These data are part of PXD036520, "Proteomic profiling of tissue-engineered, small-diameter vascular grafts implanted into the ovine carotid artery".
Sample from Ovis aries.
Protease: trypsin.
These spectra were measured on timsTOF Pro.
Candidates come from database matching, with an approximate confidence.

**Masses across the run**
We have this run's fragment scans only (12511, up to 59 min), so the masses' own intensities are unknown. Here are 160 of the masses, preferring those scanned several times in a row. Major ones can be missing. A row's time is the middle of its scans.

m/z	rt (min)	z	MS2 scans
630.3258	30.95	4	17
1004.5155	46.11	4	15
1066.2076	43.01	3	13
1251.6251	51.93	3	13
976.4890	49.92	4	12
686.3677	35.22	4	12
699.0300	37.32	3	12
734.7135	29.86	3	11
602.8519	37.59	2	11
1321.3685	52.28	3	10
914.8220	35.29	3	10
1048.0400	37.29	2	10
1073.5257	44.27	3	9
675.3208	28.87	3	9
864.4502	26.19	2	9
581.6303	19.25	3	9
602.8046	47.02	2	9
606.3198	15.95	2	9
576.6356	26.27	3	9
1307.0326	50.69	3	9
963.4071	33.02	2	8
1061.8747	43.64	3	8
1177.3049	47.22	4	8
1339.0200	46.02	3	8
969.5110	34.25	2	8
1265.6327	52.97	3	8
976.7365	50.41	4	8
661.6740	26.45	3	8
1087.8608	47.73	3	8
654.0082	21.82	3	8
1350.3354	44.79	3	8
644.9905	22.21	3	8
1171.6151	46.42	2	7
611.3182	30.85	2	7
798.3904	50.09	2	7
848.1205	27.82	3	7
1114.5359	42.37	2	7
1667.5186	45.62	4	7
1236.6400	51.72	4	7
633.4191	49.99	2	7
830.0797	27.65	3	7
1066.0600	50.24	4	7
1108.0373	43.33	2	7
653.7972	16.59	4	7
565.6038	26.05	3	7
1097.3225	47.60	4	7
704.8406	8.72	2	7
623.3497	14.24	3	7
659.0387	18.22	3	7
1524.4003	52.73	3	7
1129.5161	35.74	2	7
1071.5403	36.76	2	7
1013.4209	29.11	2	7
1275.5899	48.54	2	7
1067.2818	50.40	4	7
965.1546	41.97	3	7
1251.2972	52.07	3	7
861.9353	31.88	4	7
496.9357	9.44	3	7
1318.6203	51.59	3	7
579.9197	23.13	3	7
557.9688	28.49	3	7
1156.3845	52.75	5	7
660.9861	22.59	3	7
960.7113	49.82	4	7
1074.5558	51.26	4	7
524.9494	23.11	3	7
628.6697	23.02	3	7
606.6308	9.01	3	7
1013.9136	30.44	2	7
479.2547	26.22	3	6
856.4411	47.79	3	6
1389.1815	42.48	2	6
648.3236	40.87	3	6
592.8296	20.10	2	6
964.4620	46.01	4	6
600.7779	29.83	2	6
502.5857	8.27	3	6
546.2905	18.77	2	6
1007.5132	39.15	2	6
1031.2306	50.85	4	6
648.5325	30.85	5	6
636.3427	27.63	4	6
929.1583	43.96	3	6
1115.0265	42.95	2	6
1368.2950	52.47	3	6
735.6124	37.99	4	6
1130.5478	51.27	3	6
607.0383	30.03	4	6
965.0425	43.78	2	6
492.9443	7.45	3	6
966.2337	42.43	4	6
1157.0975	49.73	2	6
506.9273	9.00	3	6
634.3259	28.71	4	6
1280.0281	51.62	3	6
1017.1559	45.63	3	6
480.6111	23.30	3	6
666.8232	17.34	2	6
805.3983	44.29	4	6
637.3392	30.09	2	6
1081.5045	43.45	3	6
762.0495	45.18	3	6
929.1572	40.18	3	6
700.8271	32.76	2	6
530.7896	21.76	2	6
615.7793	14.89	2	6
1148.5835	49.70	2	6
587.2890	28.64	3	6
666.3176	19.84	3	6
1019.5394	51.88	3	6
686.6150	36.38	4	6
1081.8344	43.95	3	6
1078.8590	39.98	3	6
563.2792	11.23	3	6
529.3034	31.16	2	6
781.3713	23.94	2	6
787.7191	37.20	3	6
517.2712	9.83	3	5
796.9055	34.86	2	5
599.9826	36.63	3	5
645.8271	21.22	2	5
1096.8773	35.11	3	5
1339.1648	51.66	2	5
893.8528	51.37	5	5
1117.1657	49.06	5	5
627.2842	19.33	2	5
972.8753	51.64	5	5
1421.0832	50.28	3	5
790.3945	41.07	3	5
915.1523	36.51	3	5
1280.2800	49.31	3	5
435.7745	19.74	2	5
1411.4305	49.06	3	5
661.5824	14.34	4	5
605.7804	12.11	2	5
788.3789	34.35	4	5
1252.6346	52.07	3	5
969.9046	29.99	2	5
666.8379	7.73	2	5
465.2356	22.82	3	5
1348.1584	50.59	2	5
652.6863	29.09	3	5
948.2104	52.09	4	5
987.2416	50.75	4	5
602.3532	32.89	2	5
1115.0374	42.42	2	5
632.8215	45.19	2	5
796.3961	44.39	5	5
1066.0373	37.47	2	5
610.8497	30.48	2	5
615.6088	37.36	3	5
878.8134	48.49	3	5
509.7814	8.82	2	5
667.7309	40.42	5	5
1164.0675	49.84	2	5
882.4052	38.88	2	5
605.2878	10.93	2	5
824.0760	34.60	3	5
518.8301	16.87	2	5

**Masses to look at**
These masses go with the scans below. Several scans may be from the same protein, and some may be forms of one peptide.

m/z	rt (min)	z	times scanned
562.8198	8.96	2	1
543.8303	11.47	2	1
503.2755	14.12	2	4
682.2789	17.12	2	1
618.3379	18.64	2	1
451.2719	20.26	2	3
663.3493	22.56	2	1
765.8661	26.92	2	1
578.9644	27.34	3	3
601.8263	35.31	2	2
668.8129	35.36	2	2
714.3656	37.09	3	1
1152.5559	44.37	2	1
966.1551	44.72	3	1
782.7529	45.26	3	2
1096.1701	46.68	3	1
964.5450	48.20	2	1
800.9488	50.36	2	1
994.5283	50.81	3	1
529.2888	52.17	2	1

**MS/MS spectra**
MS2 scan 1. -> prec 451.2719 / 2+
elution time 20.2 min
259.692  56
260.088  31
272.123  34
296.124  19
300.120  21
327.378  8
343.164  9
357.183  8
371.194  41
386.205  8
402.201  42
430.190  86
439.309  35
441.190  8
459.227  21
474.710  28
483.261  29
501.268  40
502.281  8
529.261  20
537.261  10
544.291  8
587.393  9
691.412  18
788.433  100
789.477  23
Matched peaks: -
Sequence: unassigned

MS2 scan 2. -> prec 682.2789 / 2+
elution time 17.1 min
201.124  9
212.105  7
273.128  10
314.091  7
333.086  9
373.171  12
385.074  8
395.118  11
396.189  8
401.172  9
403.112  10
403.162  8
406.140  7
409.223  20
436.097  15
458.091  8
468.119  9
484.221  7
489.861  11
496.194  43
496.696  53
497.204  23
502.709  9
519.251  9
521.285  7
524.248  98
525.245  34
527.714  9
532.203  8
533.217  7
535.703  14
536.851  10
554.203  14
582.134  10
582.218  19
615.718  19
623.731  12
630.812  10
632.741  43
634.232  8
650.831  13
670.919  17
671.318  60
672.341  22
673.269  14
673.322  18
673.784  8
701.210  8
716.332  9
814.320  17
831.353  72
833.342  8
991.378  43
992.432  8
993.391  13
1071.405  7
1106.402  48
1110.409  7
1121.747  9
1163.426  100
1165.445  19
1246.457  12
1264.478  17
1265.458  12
Matched peaks:
- y(3) +YAR, 409.223
- y(4) +D, 524.248
- y(5) +F, 671.318
- y(6) +C[+57.0215], 831.353
- y(7) +C[+57.0215], 991.378
- y(7) 2+, 496.194
- y(8) +D, 1106.402
- y(9) +G, 1163.426
- y(9) 2+, 582.218
- y(10) +T, 1264.478
- y(10) 2+, 632.741
- b(2) +VT, 201.124
- b(4) +GD, 373.171
- y(6)-NH3, 814.320
- y(10)-H2O, 1246.457
- y(10)-H2O 2+, 623.731
- precursor-H2O 2+, 673.269
- int. GDC[+57.0215], 333.086
- int. DC[+57.0215]C[+57.0215], 436.097
- int. FDYA, 497.204
- y(7) 2+ 13C, 496.696
Sequence: VTGDC[+57.0215]C[+57.0215]FDYAR
Estimated confidence: fairly confident
Source protein: Somatomedin B and thrombospondin type 1 domain containing (SBSPON, A0AC11BK15)

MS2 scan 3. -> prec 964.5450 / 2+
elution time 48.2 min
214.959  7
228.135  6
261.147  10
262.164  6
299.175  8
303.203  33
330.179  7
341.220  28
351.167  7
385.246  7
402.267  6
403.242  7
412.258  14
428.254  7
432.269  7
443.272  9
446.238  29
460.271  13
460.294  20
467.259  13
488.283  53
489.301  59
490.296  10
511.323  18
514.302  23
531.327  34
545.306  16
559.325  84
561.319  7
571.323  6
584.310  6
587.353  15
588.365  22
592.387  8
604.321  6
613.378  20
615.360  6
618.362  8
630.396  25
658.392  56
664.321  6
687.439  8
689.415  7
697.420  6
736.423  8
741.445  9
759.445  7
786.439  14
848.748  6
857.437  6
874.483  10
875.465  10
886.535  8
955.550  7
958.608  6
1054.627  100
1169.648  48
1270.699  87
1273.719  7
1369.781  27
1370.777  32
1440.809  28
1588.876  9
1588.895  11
Matched peaks:
- y(3) +GVK, 303.203
- y(4) +V, 402.267
- y(5) +S, 489.301
- y(6) +V, 588.365
- y(7) +V, 687.439
- y(9) +QA, 886.535
- y(11) +PA, 1054.627
- y(12) +D, 1169.648
- y(13) +T, 1270.699
- y(14) +V, 1369.781
- y(15) +A, 1440.809
- b(3) +AGV, 228.135
- b(4) +L, 341.220
- b(5) +F, 488.283
- b(6) +A, 559.325
- b(7) +V, 658.392
- b(8) +T, 759.445
- b(9) +D, 874.483
- y(4)-NH3, 385.246
- y(8)-NH3, 741.445
- a(5), 460.294
- a(6), 531.327
- a(7), 630.396
- precursor-H2O 2+, 955.550
- int. PAQAV, 467.259
- y(14) 13C, 1370.777
Sequence: AGVLFAVTDPAQAVVSVGVK
Estimated confidence: confident
Source protein: Collagen alpha-1(XVIII) chain (JEQ12_001904, A0A836AKD0)

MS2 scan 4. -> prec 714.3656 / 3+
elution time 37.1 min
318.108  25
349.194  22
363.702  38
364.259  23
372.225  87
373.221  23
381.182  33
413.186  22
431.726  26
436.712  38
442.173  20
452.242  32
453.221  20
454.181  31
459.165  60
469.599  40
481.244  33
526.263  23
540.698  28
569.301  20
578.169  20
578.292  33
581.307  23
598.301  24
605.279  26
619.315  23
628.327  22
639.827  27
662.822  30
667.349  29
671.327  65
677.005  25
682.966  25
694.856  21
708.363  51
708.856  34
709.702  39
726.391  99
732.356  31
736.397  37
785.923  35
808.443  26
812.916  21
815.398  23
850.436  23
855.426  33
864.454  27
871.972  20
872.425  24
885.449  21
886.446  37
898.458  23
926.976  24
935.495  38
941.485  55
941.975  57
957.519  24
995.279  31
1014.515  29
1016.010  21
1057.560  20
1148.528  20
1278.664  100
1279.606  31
Matched peaks:
- y(3) +PQK, 372.225
- y(6) +PAW, 726.391
- y(6) 2+, 363.702
- y(17) 2+, 1014.515
- b(11), 1278.664
- b(11) 2+, 639.827
- b(12) 2+ +H, 708.363
- b(15) 2+ +PAW, 885.449
Sequence: IFSFDGRDVLQHPAWPQK
Estimated confidence: tentative
Source protein: Collagen alpha-1(XVIII) chain (JEQ12_001904, A0A836AKD0), if the peptide is right

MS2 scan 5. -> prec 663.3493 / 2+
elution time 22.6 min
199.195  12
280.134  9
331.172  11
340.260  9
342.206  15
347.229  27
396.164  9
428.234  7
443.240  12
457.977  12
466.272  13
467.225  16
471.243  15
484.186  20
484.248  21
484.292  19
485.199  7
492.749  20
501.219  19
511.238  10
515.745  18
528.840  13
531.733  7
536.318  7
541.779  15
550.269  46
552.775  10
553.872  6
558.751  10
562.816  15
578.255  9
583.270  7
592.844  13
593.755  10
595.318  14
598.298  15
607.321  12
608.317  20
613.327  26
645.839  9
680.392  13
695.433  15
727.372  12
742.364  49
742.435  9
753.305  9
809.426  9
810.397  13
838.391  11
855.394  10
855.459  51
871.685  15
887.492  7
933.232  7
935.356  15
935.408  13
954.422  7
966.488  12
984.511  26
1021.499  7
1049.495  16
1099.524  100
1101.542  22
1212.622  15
Matched peaks:
- y(3) +SIK, 347.229
- y(4) +H, 484.292
- y(5) +E, 613.327
- y(6) +E, 742.364
- y(7) +I, 855.459
- y(7) 2+, 428.234
- y(8) +E, 984.511
- y(8) 2+, 492.749
- y(9) +D, 1099.524
- y(9) 2+, 550.269
- y(10) +L, 1212.622
- b(3) +ILD, 342.206
- b(4) +E, 471.243
- y(4)-H2O, 466.272
- y(5)-H2O, 595.318
- y(8)-H2O, 966.488
- y(8)-NH3 2+, 484.248
- y(10)-NH3 2+, 598.298
- int. EHSI, 467.225
- int. EIEE, 501.219
Sequence: ILDEIEEHSIK
Estimated confidence: confident
Source protein: Septin 2 (SEPTIN2, A0AC11DN88)

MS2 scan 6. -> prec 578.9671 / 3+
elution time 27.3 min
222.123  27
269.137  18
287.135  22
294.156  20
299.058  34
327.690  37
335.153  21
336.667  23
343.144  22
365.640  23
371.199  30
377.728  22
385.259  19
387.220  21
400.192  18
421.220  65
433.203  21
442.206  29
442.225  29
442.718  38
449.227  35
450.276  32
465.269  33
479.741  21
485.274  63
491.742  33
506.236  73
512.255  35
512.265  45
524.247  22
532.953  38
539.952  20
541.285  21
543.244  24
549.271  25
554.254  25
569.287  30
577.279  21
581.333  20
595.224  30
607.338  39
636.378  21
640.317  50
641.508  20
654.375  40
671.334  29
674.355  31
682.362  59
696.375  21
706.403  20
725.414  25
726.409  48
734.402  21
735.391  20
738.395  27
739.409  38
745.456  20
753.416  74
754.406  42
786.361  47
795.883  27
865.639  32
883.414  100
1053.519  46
Matched peaks:
- y(6), 671.334
- y(7) +D, 786.361
- y(8) +P, 883.414
- y(8) 2+, 442.206
- y(9) 2+ +V, 491.742
- y(10) +A, 1053.519
- b(5), 512.265
- b(6) +G, 569.287
- b(8) +IA, 753.416
- y(8)-H2O 2+, 433.203
- b(8)-H2O, 735.391
- a(8), 725.414
- int. VHG, 294.156
- int. PDVHG, 506.236
- int. PDVHGA, 577.279
Sequence: GFGHIGIAVPDVHGAC[+57.0215]K
Estimated confidence: fairly confident
Source protein: Lactoylglutathione lyase (JEQ12_010327, A0A835ZNC5)

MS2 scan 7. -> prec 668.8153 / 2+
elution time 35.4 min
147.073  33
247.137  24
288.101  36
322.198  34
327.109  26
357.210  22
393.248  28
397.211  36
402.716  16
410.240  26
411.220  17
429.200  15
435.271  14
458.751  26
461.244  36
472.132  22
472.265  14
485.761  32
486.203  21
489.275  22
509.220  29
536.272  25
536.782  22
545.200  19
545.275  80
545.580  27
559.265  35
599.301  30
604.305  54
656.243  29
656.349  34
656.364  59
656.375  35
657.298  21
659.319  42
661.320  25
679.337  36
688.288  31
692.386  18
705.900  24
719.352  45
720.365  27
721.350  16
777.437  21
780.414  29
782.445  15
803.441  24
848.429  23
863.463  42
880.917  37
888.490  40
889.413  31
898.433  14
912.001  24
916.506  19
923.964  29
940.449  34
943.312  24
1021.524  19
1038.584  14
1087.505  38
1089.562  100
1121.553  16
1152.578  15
Matched peaks:
- y(3) +IFR, 435.271
- y(5) +DE, 679.337
- y(7) +AI, 863.463
- y(9) +PE, 1089.562
- y(9) 2+, 545.275
- b(5), 545.200
- y(5)-H2O, 661.320
- y(9)-H2O 2+, 536.272
- b(3)-H2O, 327.109
Sequence: SC[+57.0215]PEAIDEIFR
Estimated confidence: confident
Source protein: CD9 antigen (JEQ12_015043, A0A836D5M0)

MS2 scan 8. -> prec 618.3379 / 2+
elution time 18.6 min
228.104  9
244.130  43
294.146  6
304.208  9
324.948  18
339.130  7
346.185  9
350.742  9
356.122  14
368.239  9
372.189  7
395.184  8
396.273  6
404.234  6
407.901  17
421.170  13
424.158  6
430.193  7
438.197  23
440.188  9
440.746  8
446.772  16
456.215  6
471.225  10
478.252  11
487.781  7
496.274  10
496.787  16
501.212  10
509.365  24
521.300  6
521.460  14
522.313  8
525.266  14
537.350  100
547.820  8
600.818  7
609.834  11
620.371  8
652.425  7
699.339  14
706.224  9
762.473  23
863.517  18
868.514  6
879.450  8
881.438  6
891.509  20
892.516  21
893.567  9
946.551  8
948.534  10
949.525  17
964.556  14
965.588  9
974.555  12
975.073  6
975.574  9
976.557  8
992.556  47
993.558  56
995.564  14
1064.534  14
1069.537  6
Matched peaks:
- y(2) +PQ, 244.130
- y(6), 699.339
- b(5), 537.350
- b(7) +PQ, 762.473
- b(8) +E, 891.509
- b(9) +T, 992.556
- b(9) 2+, 496.787
- y(4)-H2O, 456.215
- b(9)-H2O, 974.555
- b(9)-H2O 2+, 487.781
- a(8), 863.517
- a(9), 964.556
- precursor-NH3 2+, 609.834
- b(8) 13C, 892.516
- b(9) 13C, 993.558
Sequence: LRGPLPQETPQ
Estimated confidence: fairly confident
Source protein: Myosin heavy chain 11 (MYH11, A0AC11CEV4)

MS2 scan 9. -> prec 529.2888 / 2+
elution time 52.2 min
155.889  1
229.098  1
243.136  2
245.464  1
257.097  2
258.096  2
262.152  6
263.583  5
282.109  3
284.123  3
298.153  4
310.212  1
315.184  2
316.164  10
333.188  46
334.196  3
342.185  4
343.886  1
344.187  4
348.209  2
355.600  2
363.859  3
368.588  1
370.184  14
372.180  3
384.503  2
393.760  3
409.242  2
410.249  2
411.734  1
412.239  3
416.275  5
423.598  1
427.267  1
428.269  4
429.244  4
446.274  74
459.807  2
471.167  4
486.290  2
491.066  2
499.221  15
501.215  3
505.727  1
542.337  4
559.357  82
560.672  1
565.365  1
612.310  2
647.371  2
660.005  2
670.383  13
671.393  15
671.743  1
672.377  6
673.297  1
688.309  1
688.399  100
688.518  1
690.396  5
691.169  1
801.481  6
Matched peaks: -
Sequence: no peptide assigned

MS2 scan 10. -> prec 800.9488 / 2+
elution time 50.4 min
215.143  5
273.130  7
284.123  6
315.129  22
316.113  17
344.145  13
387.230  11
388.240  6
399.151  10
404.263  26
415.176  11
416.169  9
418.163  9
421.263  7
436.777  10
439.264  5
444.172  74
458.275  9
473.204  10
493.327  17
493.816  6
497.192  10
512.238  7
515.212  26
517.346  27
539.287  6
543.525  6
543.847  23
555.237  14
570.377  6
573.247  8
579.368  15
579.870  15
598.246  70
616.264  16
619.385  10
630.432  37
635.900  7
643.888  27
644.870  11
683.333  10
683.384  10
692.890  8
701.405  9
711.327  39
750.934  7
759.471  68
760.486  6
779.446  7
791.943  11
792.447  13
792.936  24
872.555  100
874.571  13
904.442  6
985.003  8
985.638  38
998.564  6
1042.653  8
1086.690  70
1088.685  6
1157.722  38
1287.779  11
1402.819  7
Matched peaks:
- y(3) +TKR, 404.263
- y(4) +L, 517.346
- y(5) +I, 630.432
- y(6) +E, 759.471
- y(7) +I, 872.555
- y(7) 2+, 436.777
- y(8) +I, 985.638
- y(8) 2+, 493.327
- y(9) +T, 1086.690
- y(9) 2+, 543.847
- y(10) +A, 1157.722
- y(10) 2+, 579.368
- y(11) 2+ +E, 643.888
- y(12) 2+ +D, 701.405
- y(13) 2+ +V, 750.934
- b(3) +[+43.0058]-GVD, 315.129
- b(4) +E, 444.172
- b(5) +A, 515.212
- b(6) +T, 616.264
- y(3)-NH3, 387.230
- y(12)-NH3 2+, 692.890
- b(5)-H2O, 497.192
- b(6)-H2O, 598.246
- b(7)-H2O, 711.327
- precursor-H2O 2+, 791.943
- precursor-NH3 2+, 792.447
- int. DEA, 316.113
- int. VDE, 344.145
- y(10) 2+ 13C, 579.870
Sequence: [+43.0058]-GVDEATIIEILTKR
Estimated confidence: fairly confident
Source protein: Annexin A1 (ANXA1, A0AC11BLS4)

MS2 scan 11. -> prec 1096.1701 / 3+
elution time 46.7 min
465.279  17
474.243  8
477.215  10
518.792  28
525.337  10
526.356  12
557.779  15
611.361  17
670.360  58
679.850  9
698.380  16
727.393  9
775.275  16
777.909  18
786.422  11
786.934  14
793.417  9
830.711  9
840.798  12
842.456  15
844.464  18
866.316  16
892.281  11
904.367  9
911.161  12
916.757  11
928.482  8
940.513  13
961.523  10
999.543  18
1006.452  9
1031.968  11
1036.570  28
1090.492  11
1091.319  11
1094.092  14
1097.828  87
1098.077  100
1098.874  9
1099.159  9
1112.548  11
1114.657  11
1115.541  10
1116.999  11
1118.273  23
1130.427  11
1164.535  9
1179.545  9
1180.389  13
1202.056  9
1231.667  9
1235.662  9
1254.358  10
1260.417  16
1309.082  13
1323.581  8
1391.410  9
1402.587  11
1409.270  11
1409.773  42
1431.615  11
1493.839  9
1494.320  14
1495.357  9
Matched peaks: -
Sequence: unknown

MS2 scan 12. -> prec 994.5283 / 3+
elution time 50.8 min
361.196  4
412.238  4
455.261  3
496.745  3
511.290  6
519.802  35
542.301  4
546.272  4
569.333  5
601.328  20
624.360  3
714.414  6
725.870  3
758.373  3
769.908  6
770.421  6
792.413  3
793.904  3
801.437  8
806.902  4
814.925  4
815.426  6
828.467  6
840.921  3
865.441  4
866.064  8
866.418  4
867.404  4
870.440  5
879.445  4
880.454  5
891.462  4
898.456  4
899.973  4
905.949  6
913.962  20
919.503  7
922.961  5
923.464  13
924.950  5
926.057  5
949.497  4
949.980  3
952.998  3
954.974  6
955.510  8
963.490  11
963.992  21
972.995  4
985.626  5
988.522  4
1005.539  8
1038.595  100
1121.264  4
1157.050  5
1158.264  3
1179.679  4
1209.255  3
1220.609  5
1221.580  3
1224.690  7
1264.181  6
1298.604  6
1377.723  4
Matched peaks:
- y(5), 601.328
- y(6) +L, 714.414
- y(7) +N, 828.467
- y(9) +PL, 1038.595
- y(9) 2+, 519.802
- y(10) 2+ +V, 569.333
- y(11) +S, 1224.690
- y(22) 2+, 1264.181
- y(24) 2+ +NL, 1377.723
- b(4), 455.261
- b(5) +S, 542.301
- b(13) 2+, 758.373
- b(14) 2+ +L, 814.925
- b(15) 2+ +E, 879.445
- b(16) 2+ +S, 922.961
- y(9)-NH3 2+, 511.290
- b(15)-H2O 2+, 870.440
- b(16)-H2O 2+, 913.962
- b(17)-H2O 2+, 963.490
- b(17)-NH3 2+, 963.992
- precursor-H2O 3+, 988.522
- b(14) 2+ 13C, 815.426
Sequence: LNNLSFLYLDHNALESVPLNLPESLR
Estimated confidence: fairly confident
Source protein: Osteoglycin (OGN, A0AC11AVA5)

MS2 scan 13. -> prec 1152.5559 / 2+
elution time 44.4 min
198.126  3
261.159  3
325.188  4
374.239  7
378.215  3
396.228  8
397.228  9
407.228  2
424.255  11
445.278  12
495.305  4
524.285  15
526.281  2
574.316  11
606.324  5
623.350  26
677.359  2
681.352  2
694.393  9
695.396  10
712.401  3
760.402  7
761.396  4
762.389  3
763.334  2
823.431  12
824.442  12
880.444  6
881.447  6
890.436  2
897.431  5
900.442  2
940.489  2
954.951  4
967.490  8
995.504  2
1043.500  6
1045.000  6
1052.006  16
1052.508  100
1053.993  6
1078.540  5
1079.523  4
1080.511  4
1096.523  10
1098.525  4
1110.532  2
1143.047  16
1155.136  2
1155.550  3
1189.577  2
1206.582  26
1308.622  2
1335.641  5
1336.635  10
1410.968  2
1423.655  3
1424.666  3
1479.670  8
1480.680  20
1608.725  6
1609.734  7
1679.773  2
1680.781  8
Matched peaks:
- y(5), 695.396
- y(6) +E, 824.442
- y(8) +NG, 995.504
- b(6), 762.389
- b(11), 1423.655
- b(12) +G, 1480.680
- b(13) +E, 1609.734
- b(7)-H2O, 881.447
- b(11) 13C, 1424.666
Sequence: YYQPIPHSWHNGERVHQR
Estimated confidence: fairly confident
Source protein: SEC16 homolog B, endoplasmic reticulum export factor (SEC16B, A0AC11C4Y1)
Apparently also in the isolation window: AQPVQVAEGSEPDSFWEALGGK (2+, m/z 1151.55): y(4) 374.239, b(4) 396.228, y(5) 445.278, b(5) 524.285, y(6) 574.316, b(6) 623.350, b(7) 694.393, y(7) 760.402, b(8) 823.431, b(10) 967.490, b(11) 1096.523, y(11) 1206.582, y(14) 1479.670, y(15) 1608.725

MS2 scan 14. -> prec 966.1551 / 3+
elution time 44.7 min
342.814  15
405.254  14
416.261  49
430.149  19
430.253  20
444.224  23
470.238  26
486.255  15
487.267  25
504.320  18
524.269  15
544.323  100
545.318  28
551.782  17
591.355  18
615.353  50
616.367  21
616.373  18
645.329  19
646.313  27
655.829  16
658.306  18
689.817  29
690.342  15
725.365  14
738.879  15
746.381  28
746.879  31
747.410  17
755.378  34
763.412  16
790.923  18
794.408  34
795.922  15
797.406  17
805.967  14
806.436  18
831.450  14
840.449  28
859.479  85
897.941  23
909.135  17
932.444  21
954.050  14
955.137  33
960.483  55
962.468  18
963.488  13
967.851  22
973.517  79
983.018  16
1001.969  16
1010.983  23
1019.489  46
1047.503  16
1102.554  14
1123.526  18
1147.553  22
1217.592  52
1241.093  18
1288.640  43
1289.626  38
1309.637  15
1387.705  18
Matched peaks:
- y(4), 416.261
- y(5) +Q, 544.323
- y(6) +A, 615.353
- y(8) +PF, 859.479
- y(9) +N, 973.517
- y(9) 2+, 487.267
- y(10) +E, 1102.554
- y(10) 2+, 551.782
- y(11) +D, 1217.592
- y(12) +A, 1288.640
- y(13) +V, 1387.705
- y(15) 2+ +SL, 794.408
- b(3) +LYK, 405.254
- b(4) +V, 504.320
- b(5) +S, 591.355
- b(7) +N[+0.9840]G, 763.412
- b(11), 1123.526
- b(13) +SV, 1309.637
- b(15) 2+ +SL, 755.378
- b(17) 2+ +VA, 840.449
- b(18) 2+ +D, 897.941
- b(19) 2+ +E, 962.468
- b(20) 2+ +N, 1019.489
- b(24) 2+, 1241.093
- b(7)-NH3, 746.381
- b(13)-H2O 2+, 646.313
- b(14)-NH3 2+, 690.342
- b(15)-NH3 2+, 746.879
- b(16)-H2O 2+, 795.922
- b(20)-NH3 2+, 1010.983
- precursor-NH3 3+, 960.483
- int. PFAQ, 444.224
Sequence: LYKVSN[+0.9840]GAGTMSVSLVADENPFAQGALR
Estimated confidence: fairly confident
Source protein: Gelsolin (GSN, Q3SX14, Bos taurus), a common contaminant

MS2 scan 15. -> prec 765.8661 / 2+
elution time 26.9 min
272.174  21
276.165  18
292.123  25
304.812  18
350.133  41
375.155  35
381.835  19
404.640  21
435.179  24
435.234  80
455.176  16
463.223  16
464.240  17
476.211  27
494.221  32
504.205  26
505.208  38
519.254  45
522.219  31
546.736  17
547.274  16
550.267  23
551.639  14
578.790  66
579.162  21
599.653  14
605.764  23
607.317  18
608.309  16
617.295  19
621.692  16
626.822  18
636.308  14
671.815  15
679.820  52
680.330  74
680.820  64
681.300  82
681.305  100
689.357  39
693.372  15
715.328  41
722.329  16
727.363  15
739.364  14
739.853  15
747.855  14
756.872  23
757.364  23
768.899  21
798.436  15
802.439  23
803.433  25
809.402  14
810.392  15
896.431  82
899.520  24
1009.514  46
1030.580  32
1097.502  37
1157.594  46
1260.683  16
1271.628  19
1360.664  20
Matched peaks:
- y(2) +PR, 272.174
- y(3) +Y, 435.234
- y(4) +D, 550.267
- y(5) +M, 681.300
- y(6) +K, 809.402
- y(7) +S, 896.431
- y(8) +I, 1009.514
- y(9) 2+ +F, 578.790
- y(10) +D, 1271.628
- y(10) 2+, 636.308
- y(11) 2+ +S, 679.820
- b(4), 375.155
- b(5) +F, 522.219
- b(7) +IS, 722.329
- b(5)-H2O, 504.205
- b(6)-H2O, 617.295
- a(5), 494.221
- precursor-H2O 2+, 756.872
- precursor-NH3 2+, 757.364
- int. SDF, 350.133
- int. SDFI, 463.223
Sequence: TASDFISKMDYPR
Estimated confidence: confident
Source protein: Gelsolin (GSN, Q3SX14, Bos taurus), a common contaminant

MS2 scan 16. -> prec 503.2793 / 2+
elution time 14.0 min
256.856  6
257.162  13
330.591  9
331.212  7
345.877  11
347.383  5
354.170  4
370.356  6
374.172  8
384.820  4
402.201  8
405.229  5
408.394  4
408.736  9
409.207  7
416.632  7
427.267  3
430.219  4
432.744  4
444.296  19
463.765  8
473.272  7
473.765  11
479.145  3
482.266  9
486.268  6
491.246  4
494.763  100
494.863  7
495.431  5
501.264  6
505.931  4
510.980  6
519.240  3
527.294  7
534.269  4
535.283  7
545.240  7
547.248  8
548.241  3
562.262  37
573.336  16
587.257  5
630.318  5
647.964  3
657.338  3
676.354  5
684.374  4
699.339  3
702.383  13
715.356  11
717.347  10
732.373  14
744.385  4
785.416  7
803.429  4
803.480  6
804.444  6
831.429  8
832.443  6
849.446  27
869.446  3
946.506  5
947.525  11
Matched peaks:
- y(3) +GVR, 331.212
- y(4) +L, 444.296
- y(5) +E, 573.336
- y(6) +E, 702.383
- y(7) +F, 849.446
- b(4), 562.262
- b(6) +LG, 732.373
- b(7) +V, 831.429
- y(2)-NH3, 257.162
- y(4)-NH3, 427.267
- y(6)-H2O, 684.374
- b(4)-NH3, 545.240
- b(5)-H2O, 657.338
- a(3), 405.229
- a(4), 534.269
- precursor-NH3 2+, 494.763
Sequence: RFEELGVR
Estimated confidence: confident
Source protein: Lactoylglutathione lyase (JEQ12_010327, A0A835ZNC5)

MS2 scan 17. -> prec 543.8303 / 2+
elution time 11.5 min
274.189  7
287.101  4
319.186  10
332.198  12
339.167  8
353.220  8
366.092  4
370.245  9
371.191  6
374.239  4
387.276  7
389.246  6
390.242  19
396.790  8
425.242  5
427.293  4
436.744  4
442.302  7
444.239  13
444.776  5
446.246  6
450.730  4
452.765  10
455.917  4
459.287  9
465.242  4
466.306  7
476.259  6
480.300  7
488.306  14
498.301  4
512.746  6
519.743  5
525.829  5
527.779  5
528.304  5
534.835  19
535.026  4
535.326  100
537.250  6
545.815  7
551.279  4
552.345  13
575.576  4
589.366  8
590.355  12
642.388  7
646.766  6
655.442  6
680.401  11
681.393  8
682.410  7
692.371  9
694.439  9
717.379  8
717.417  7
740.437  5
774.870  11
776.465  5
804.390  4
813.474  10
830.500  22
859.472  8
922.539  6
Matched peaks:
- y(3) +LEK, 389.246
- y(4) +V, 488.306
- y(5) +T, 589.366
- y(6) +Q, 717.417
- y(7) +L, 830.500
- b(3) +QKL, 370.245
- b(4) +Q, 498.301
- y(7)-NH3, 813.474
- b(3)-NH3, 353.220
- b(4)-H2O, 480.300
- b(6)-H2O, 680.401
- b(6)-NH3, 681.393
- b(8)-H2O, 922.539
- precursor-H2O 2+, 534.835
- precursor-NH3 2+, 535.326
Sequence: QKLQTVLEK
Estimated confidence: confident
Source protein: Calponin-homology (CH) domain-containing protein (JEQ12_006069, A0A835ZRA3)

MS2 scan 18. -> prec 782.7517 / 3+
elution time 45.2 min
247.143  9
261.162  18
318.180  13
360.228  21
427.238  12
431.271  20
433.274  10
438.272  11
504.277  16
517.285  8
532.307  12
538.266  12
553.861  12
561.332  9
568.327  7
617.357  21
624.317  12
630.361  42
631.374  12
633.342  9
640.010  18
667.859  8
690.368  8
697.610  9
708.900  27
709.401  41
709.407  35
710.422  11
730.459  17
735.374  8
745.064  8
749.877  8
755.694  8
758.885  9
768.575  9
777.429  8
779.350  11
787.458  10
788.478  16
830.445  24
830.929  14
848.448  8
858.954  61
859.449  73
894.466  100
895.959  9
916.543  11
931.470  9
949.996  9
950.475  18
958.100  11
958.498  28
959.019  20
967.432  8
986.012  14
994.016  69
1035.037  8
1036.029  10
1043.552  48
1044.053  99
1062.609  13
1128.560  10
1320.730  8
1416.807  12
Matched peaks:
- y(4), 504.277
- y(5) +I, 617.357
- y(6) +L, 730.459
- y(7) +G, 787.458
- y(9) +FQ, 1062.609
- y(12) +PEK, 1416.807
- y(12) 2+, 708.900
- y(15) 2+ +GAD, 830.445
- y(16) 2+ +G, 858.954
- y(17) 2+ +A, 894.466
- y(18) 2+ +Q, 958.498
- y(19) 2+ +A, 994.016
- y(20) 2+ +V, 1043.552
- y(21) 3+ +F, 745.064
- b(2) +LF, 261.162
- b(3) +V, 360.228
- b(4) +A, 431.271
- b(6) +QA, 630.361
- y(18)-NH3 2+, 949.996
- y(20)-NH3 2+, 1035.037
- int. FV, 247.143
- int. FVA, 318.180
- y(12) 2+ 13C, 709.401
- y(12) 2+ 13C, 709.407
- y(16) 2+ 13C, 859.449
- y(20) 2+ 13C, 1044.053
Sequence: LFVAQAGGADPEKFQGLISELR
Estimated confidence: confident
Source protein: Collagen alpha-1(XVIII) chain (JEQ12_001904, A0A836AKD0)

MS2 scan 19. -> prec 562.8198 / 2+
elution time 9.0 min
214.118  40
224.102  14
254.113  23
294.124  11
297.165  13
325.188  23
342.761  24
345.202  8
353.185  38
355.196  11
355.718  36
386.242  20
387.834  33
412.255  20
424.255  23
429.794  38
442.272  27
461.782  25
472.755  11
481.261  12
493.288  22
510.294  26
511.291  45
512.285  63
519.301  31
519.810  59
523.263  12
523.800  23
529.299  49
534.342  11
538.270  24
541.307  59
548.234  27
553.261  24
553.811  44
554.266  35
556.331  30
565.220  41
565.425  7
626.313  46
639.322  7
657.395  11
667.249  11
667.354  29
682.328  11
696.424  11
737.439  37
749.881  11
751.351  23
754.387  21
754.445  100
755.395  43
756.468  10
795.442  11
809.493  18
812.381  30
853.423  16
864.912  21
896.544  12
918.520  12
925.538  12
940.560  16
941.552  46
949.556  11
Matched peaks:
- y(4), 442.272
- y(5) +S, 529.299
- y(6) +K, 657.395
- y(7) +P, 754.445
- y(9) +SV, 940.560
- y(10) 2+ +P, 519.301
- y(4)-H2O, 424.255
- y(5)-H2O, 511.291
- y(10)-H2O 2+, 510.294
- b(3)-H2O, 254.113
- b(4)-H2O, 353.185
- b(10)-NH3 2+, 481.261
- precursor-H2O 2+, 553.811
- int. SVPK, 412.255
Sequence: SPSVPKSPTPK
Estimated confidence: fairly confident
Source protein: Calponin-homology (CH) domain-containing protein (JEQ12_006069, A0A835ZRA3)

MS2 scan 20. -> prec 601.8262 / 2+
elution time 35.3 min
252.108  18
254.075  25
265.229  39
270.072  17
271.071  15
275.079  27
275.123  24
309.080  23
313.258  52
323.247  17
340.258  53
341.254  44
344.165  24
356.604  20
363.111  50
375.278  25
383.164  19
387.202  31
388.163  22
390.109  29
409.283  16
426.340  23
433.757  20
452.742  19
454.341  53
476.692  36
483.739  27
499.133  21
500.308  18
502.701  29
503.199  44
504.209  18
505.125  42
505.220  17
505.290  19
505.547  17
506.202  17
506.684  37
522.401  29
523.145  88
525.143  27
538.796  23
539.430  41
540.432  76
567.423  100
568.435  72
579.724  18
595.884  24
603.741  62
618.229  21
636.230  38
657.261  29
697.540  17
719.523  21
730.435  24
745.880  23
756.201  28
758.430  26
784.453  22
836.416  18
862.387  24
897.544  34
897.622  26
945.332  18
Matched peaks:
- y(4), 363.111
- y(5) +C[+57.0215], 523.145
- y(6) +L, 636.230
- y(8) +LI, 862.387
- b(3) +KVL, 341.254
- b(4) +L, 454.341
- b(5) +I, 567.423
- b(8) +LC[+57.0215]G, 897.544
- y(5)-H2O, 505.125
- y(6)-H2O, 618.229
- b(3)-H2O, 323.247
- a(3), 313.258
- a(5), 539.430
- int. C[+57.0215]GG, 275.079
- int. LLI, 340.258
- int. LC[+57.0215]GG, 388.163
- int. C[+57.0215]GGD, 390.109
Sequence: KVLLILC[+57.0215]GGDD
Estimated confidence: confident
Source protein: Annexin A4 (ANXA4, A0AC11B1F6)

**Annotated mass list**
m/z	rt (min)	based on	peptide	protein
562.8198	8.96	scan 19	SPSVPKSPTPK	Calponin-homology (CH) domain-containing protein (A0A835ZRA3)
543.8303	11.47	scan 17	QKLQTVLEK	Calponin-homology (CH) domain-containing protein (A0A835ZRA3)
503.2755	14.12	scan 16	RFEELGVR	Lactoylglutathione lyase (A0A835ZNC5)
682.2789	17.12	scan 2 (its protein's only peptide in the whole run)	VTGDC[+57.0215]C[+57.0215]FDYAR	SBSPON (rests on one peptide)
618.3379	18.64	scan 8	LRGPLPQETPQ	MYH11
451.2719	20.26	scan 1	unlabelled	-
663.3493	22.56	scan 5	ILDEIEEHSIK	SEPTIN2
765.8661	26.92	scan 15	TASDFISKMDYPR	GSN of Bos taurus, a contaminant
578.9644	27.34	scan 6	GFGHIGIAVPDVHGAC[+57.0215]K	Lactoylglutathione lyase (A0A835ZNC5)
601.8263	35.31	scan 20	KVLLILC[+57.0215]GGDD	ANXA4
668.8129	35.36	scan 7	SC[+57.0215]PEAIDEIFR	CD9 antigen (A0A836D5M0)
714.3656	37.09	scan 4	IFSFDGRDVLQHPAWPQK (uncertain)	Collagen alpha-1(XVIII) chain (A0A836AKD0), if the peptide is right
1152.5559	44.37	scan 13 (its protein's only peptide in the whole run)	YYQPIPHSWHNGERVHQR	SEC16B (rests on one peptide)
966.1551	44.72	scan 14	LYKVSN[+0.9840]GAGTMSVSLVADENPFAQGALR	GSN of Bos taurus, a contaminant
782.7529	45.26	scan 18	LFVAQAGGADPEKFQGLISELR	Collagen alpha-1(XVIII) chain (A0A836AKD0)
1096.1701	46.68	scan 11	unlabelled	-
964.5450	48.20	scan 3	AGVLFAVTDPAQAVVSVGVK	Collagen alpha-1(XVIII) chain (A0A836AKD0)
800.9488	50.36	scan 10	[+43.0058]-GVDEATIIEILTKR	ANXA1
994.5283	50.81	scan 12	LNNLSFLYLDHNALESVPLNLPESLR	OGN
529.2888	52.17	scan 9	unlabelled	-

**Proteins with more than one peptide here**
- Scans 3 and 18: 2 peptides of Collagen alpha-1(XVIII) chain (JEQ12_001904, A0A836AKD0). These scans cover residues 561-580 and 659-680 of its 1785 residues. Scan 4 may belong here too.
- Scans 6 and 16: 2 peptides of Lactoylglutathione lyase (JEQ12_010327, A0A835ZNC5). These scans cover residues 124-148 of its 794 residues.
- Scans 14 and 15: 2 peptides of Gelsolin (GSN, Q3SX14, Bos taurus), a common contaminant. These scans cover residues 249-276 and 310-322 of its 731 residues.
- Scans 17 and 19: 2 peptides of Calponin-homology (CH) domain-containing protein (JEQ12_006069, A0A835ZRA3). These scans cover residues 48-58 and 195-203 of its 464 residues.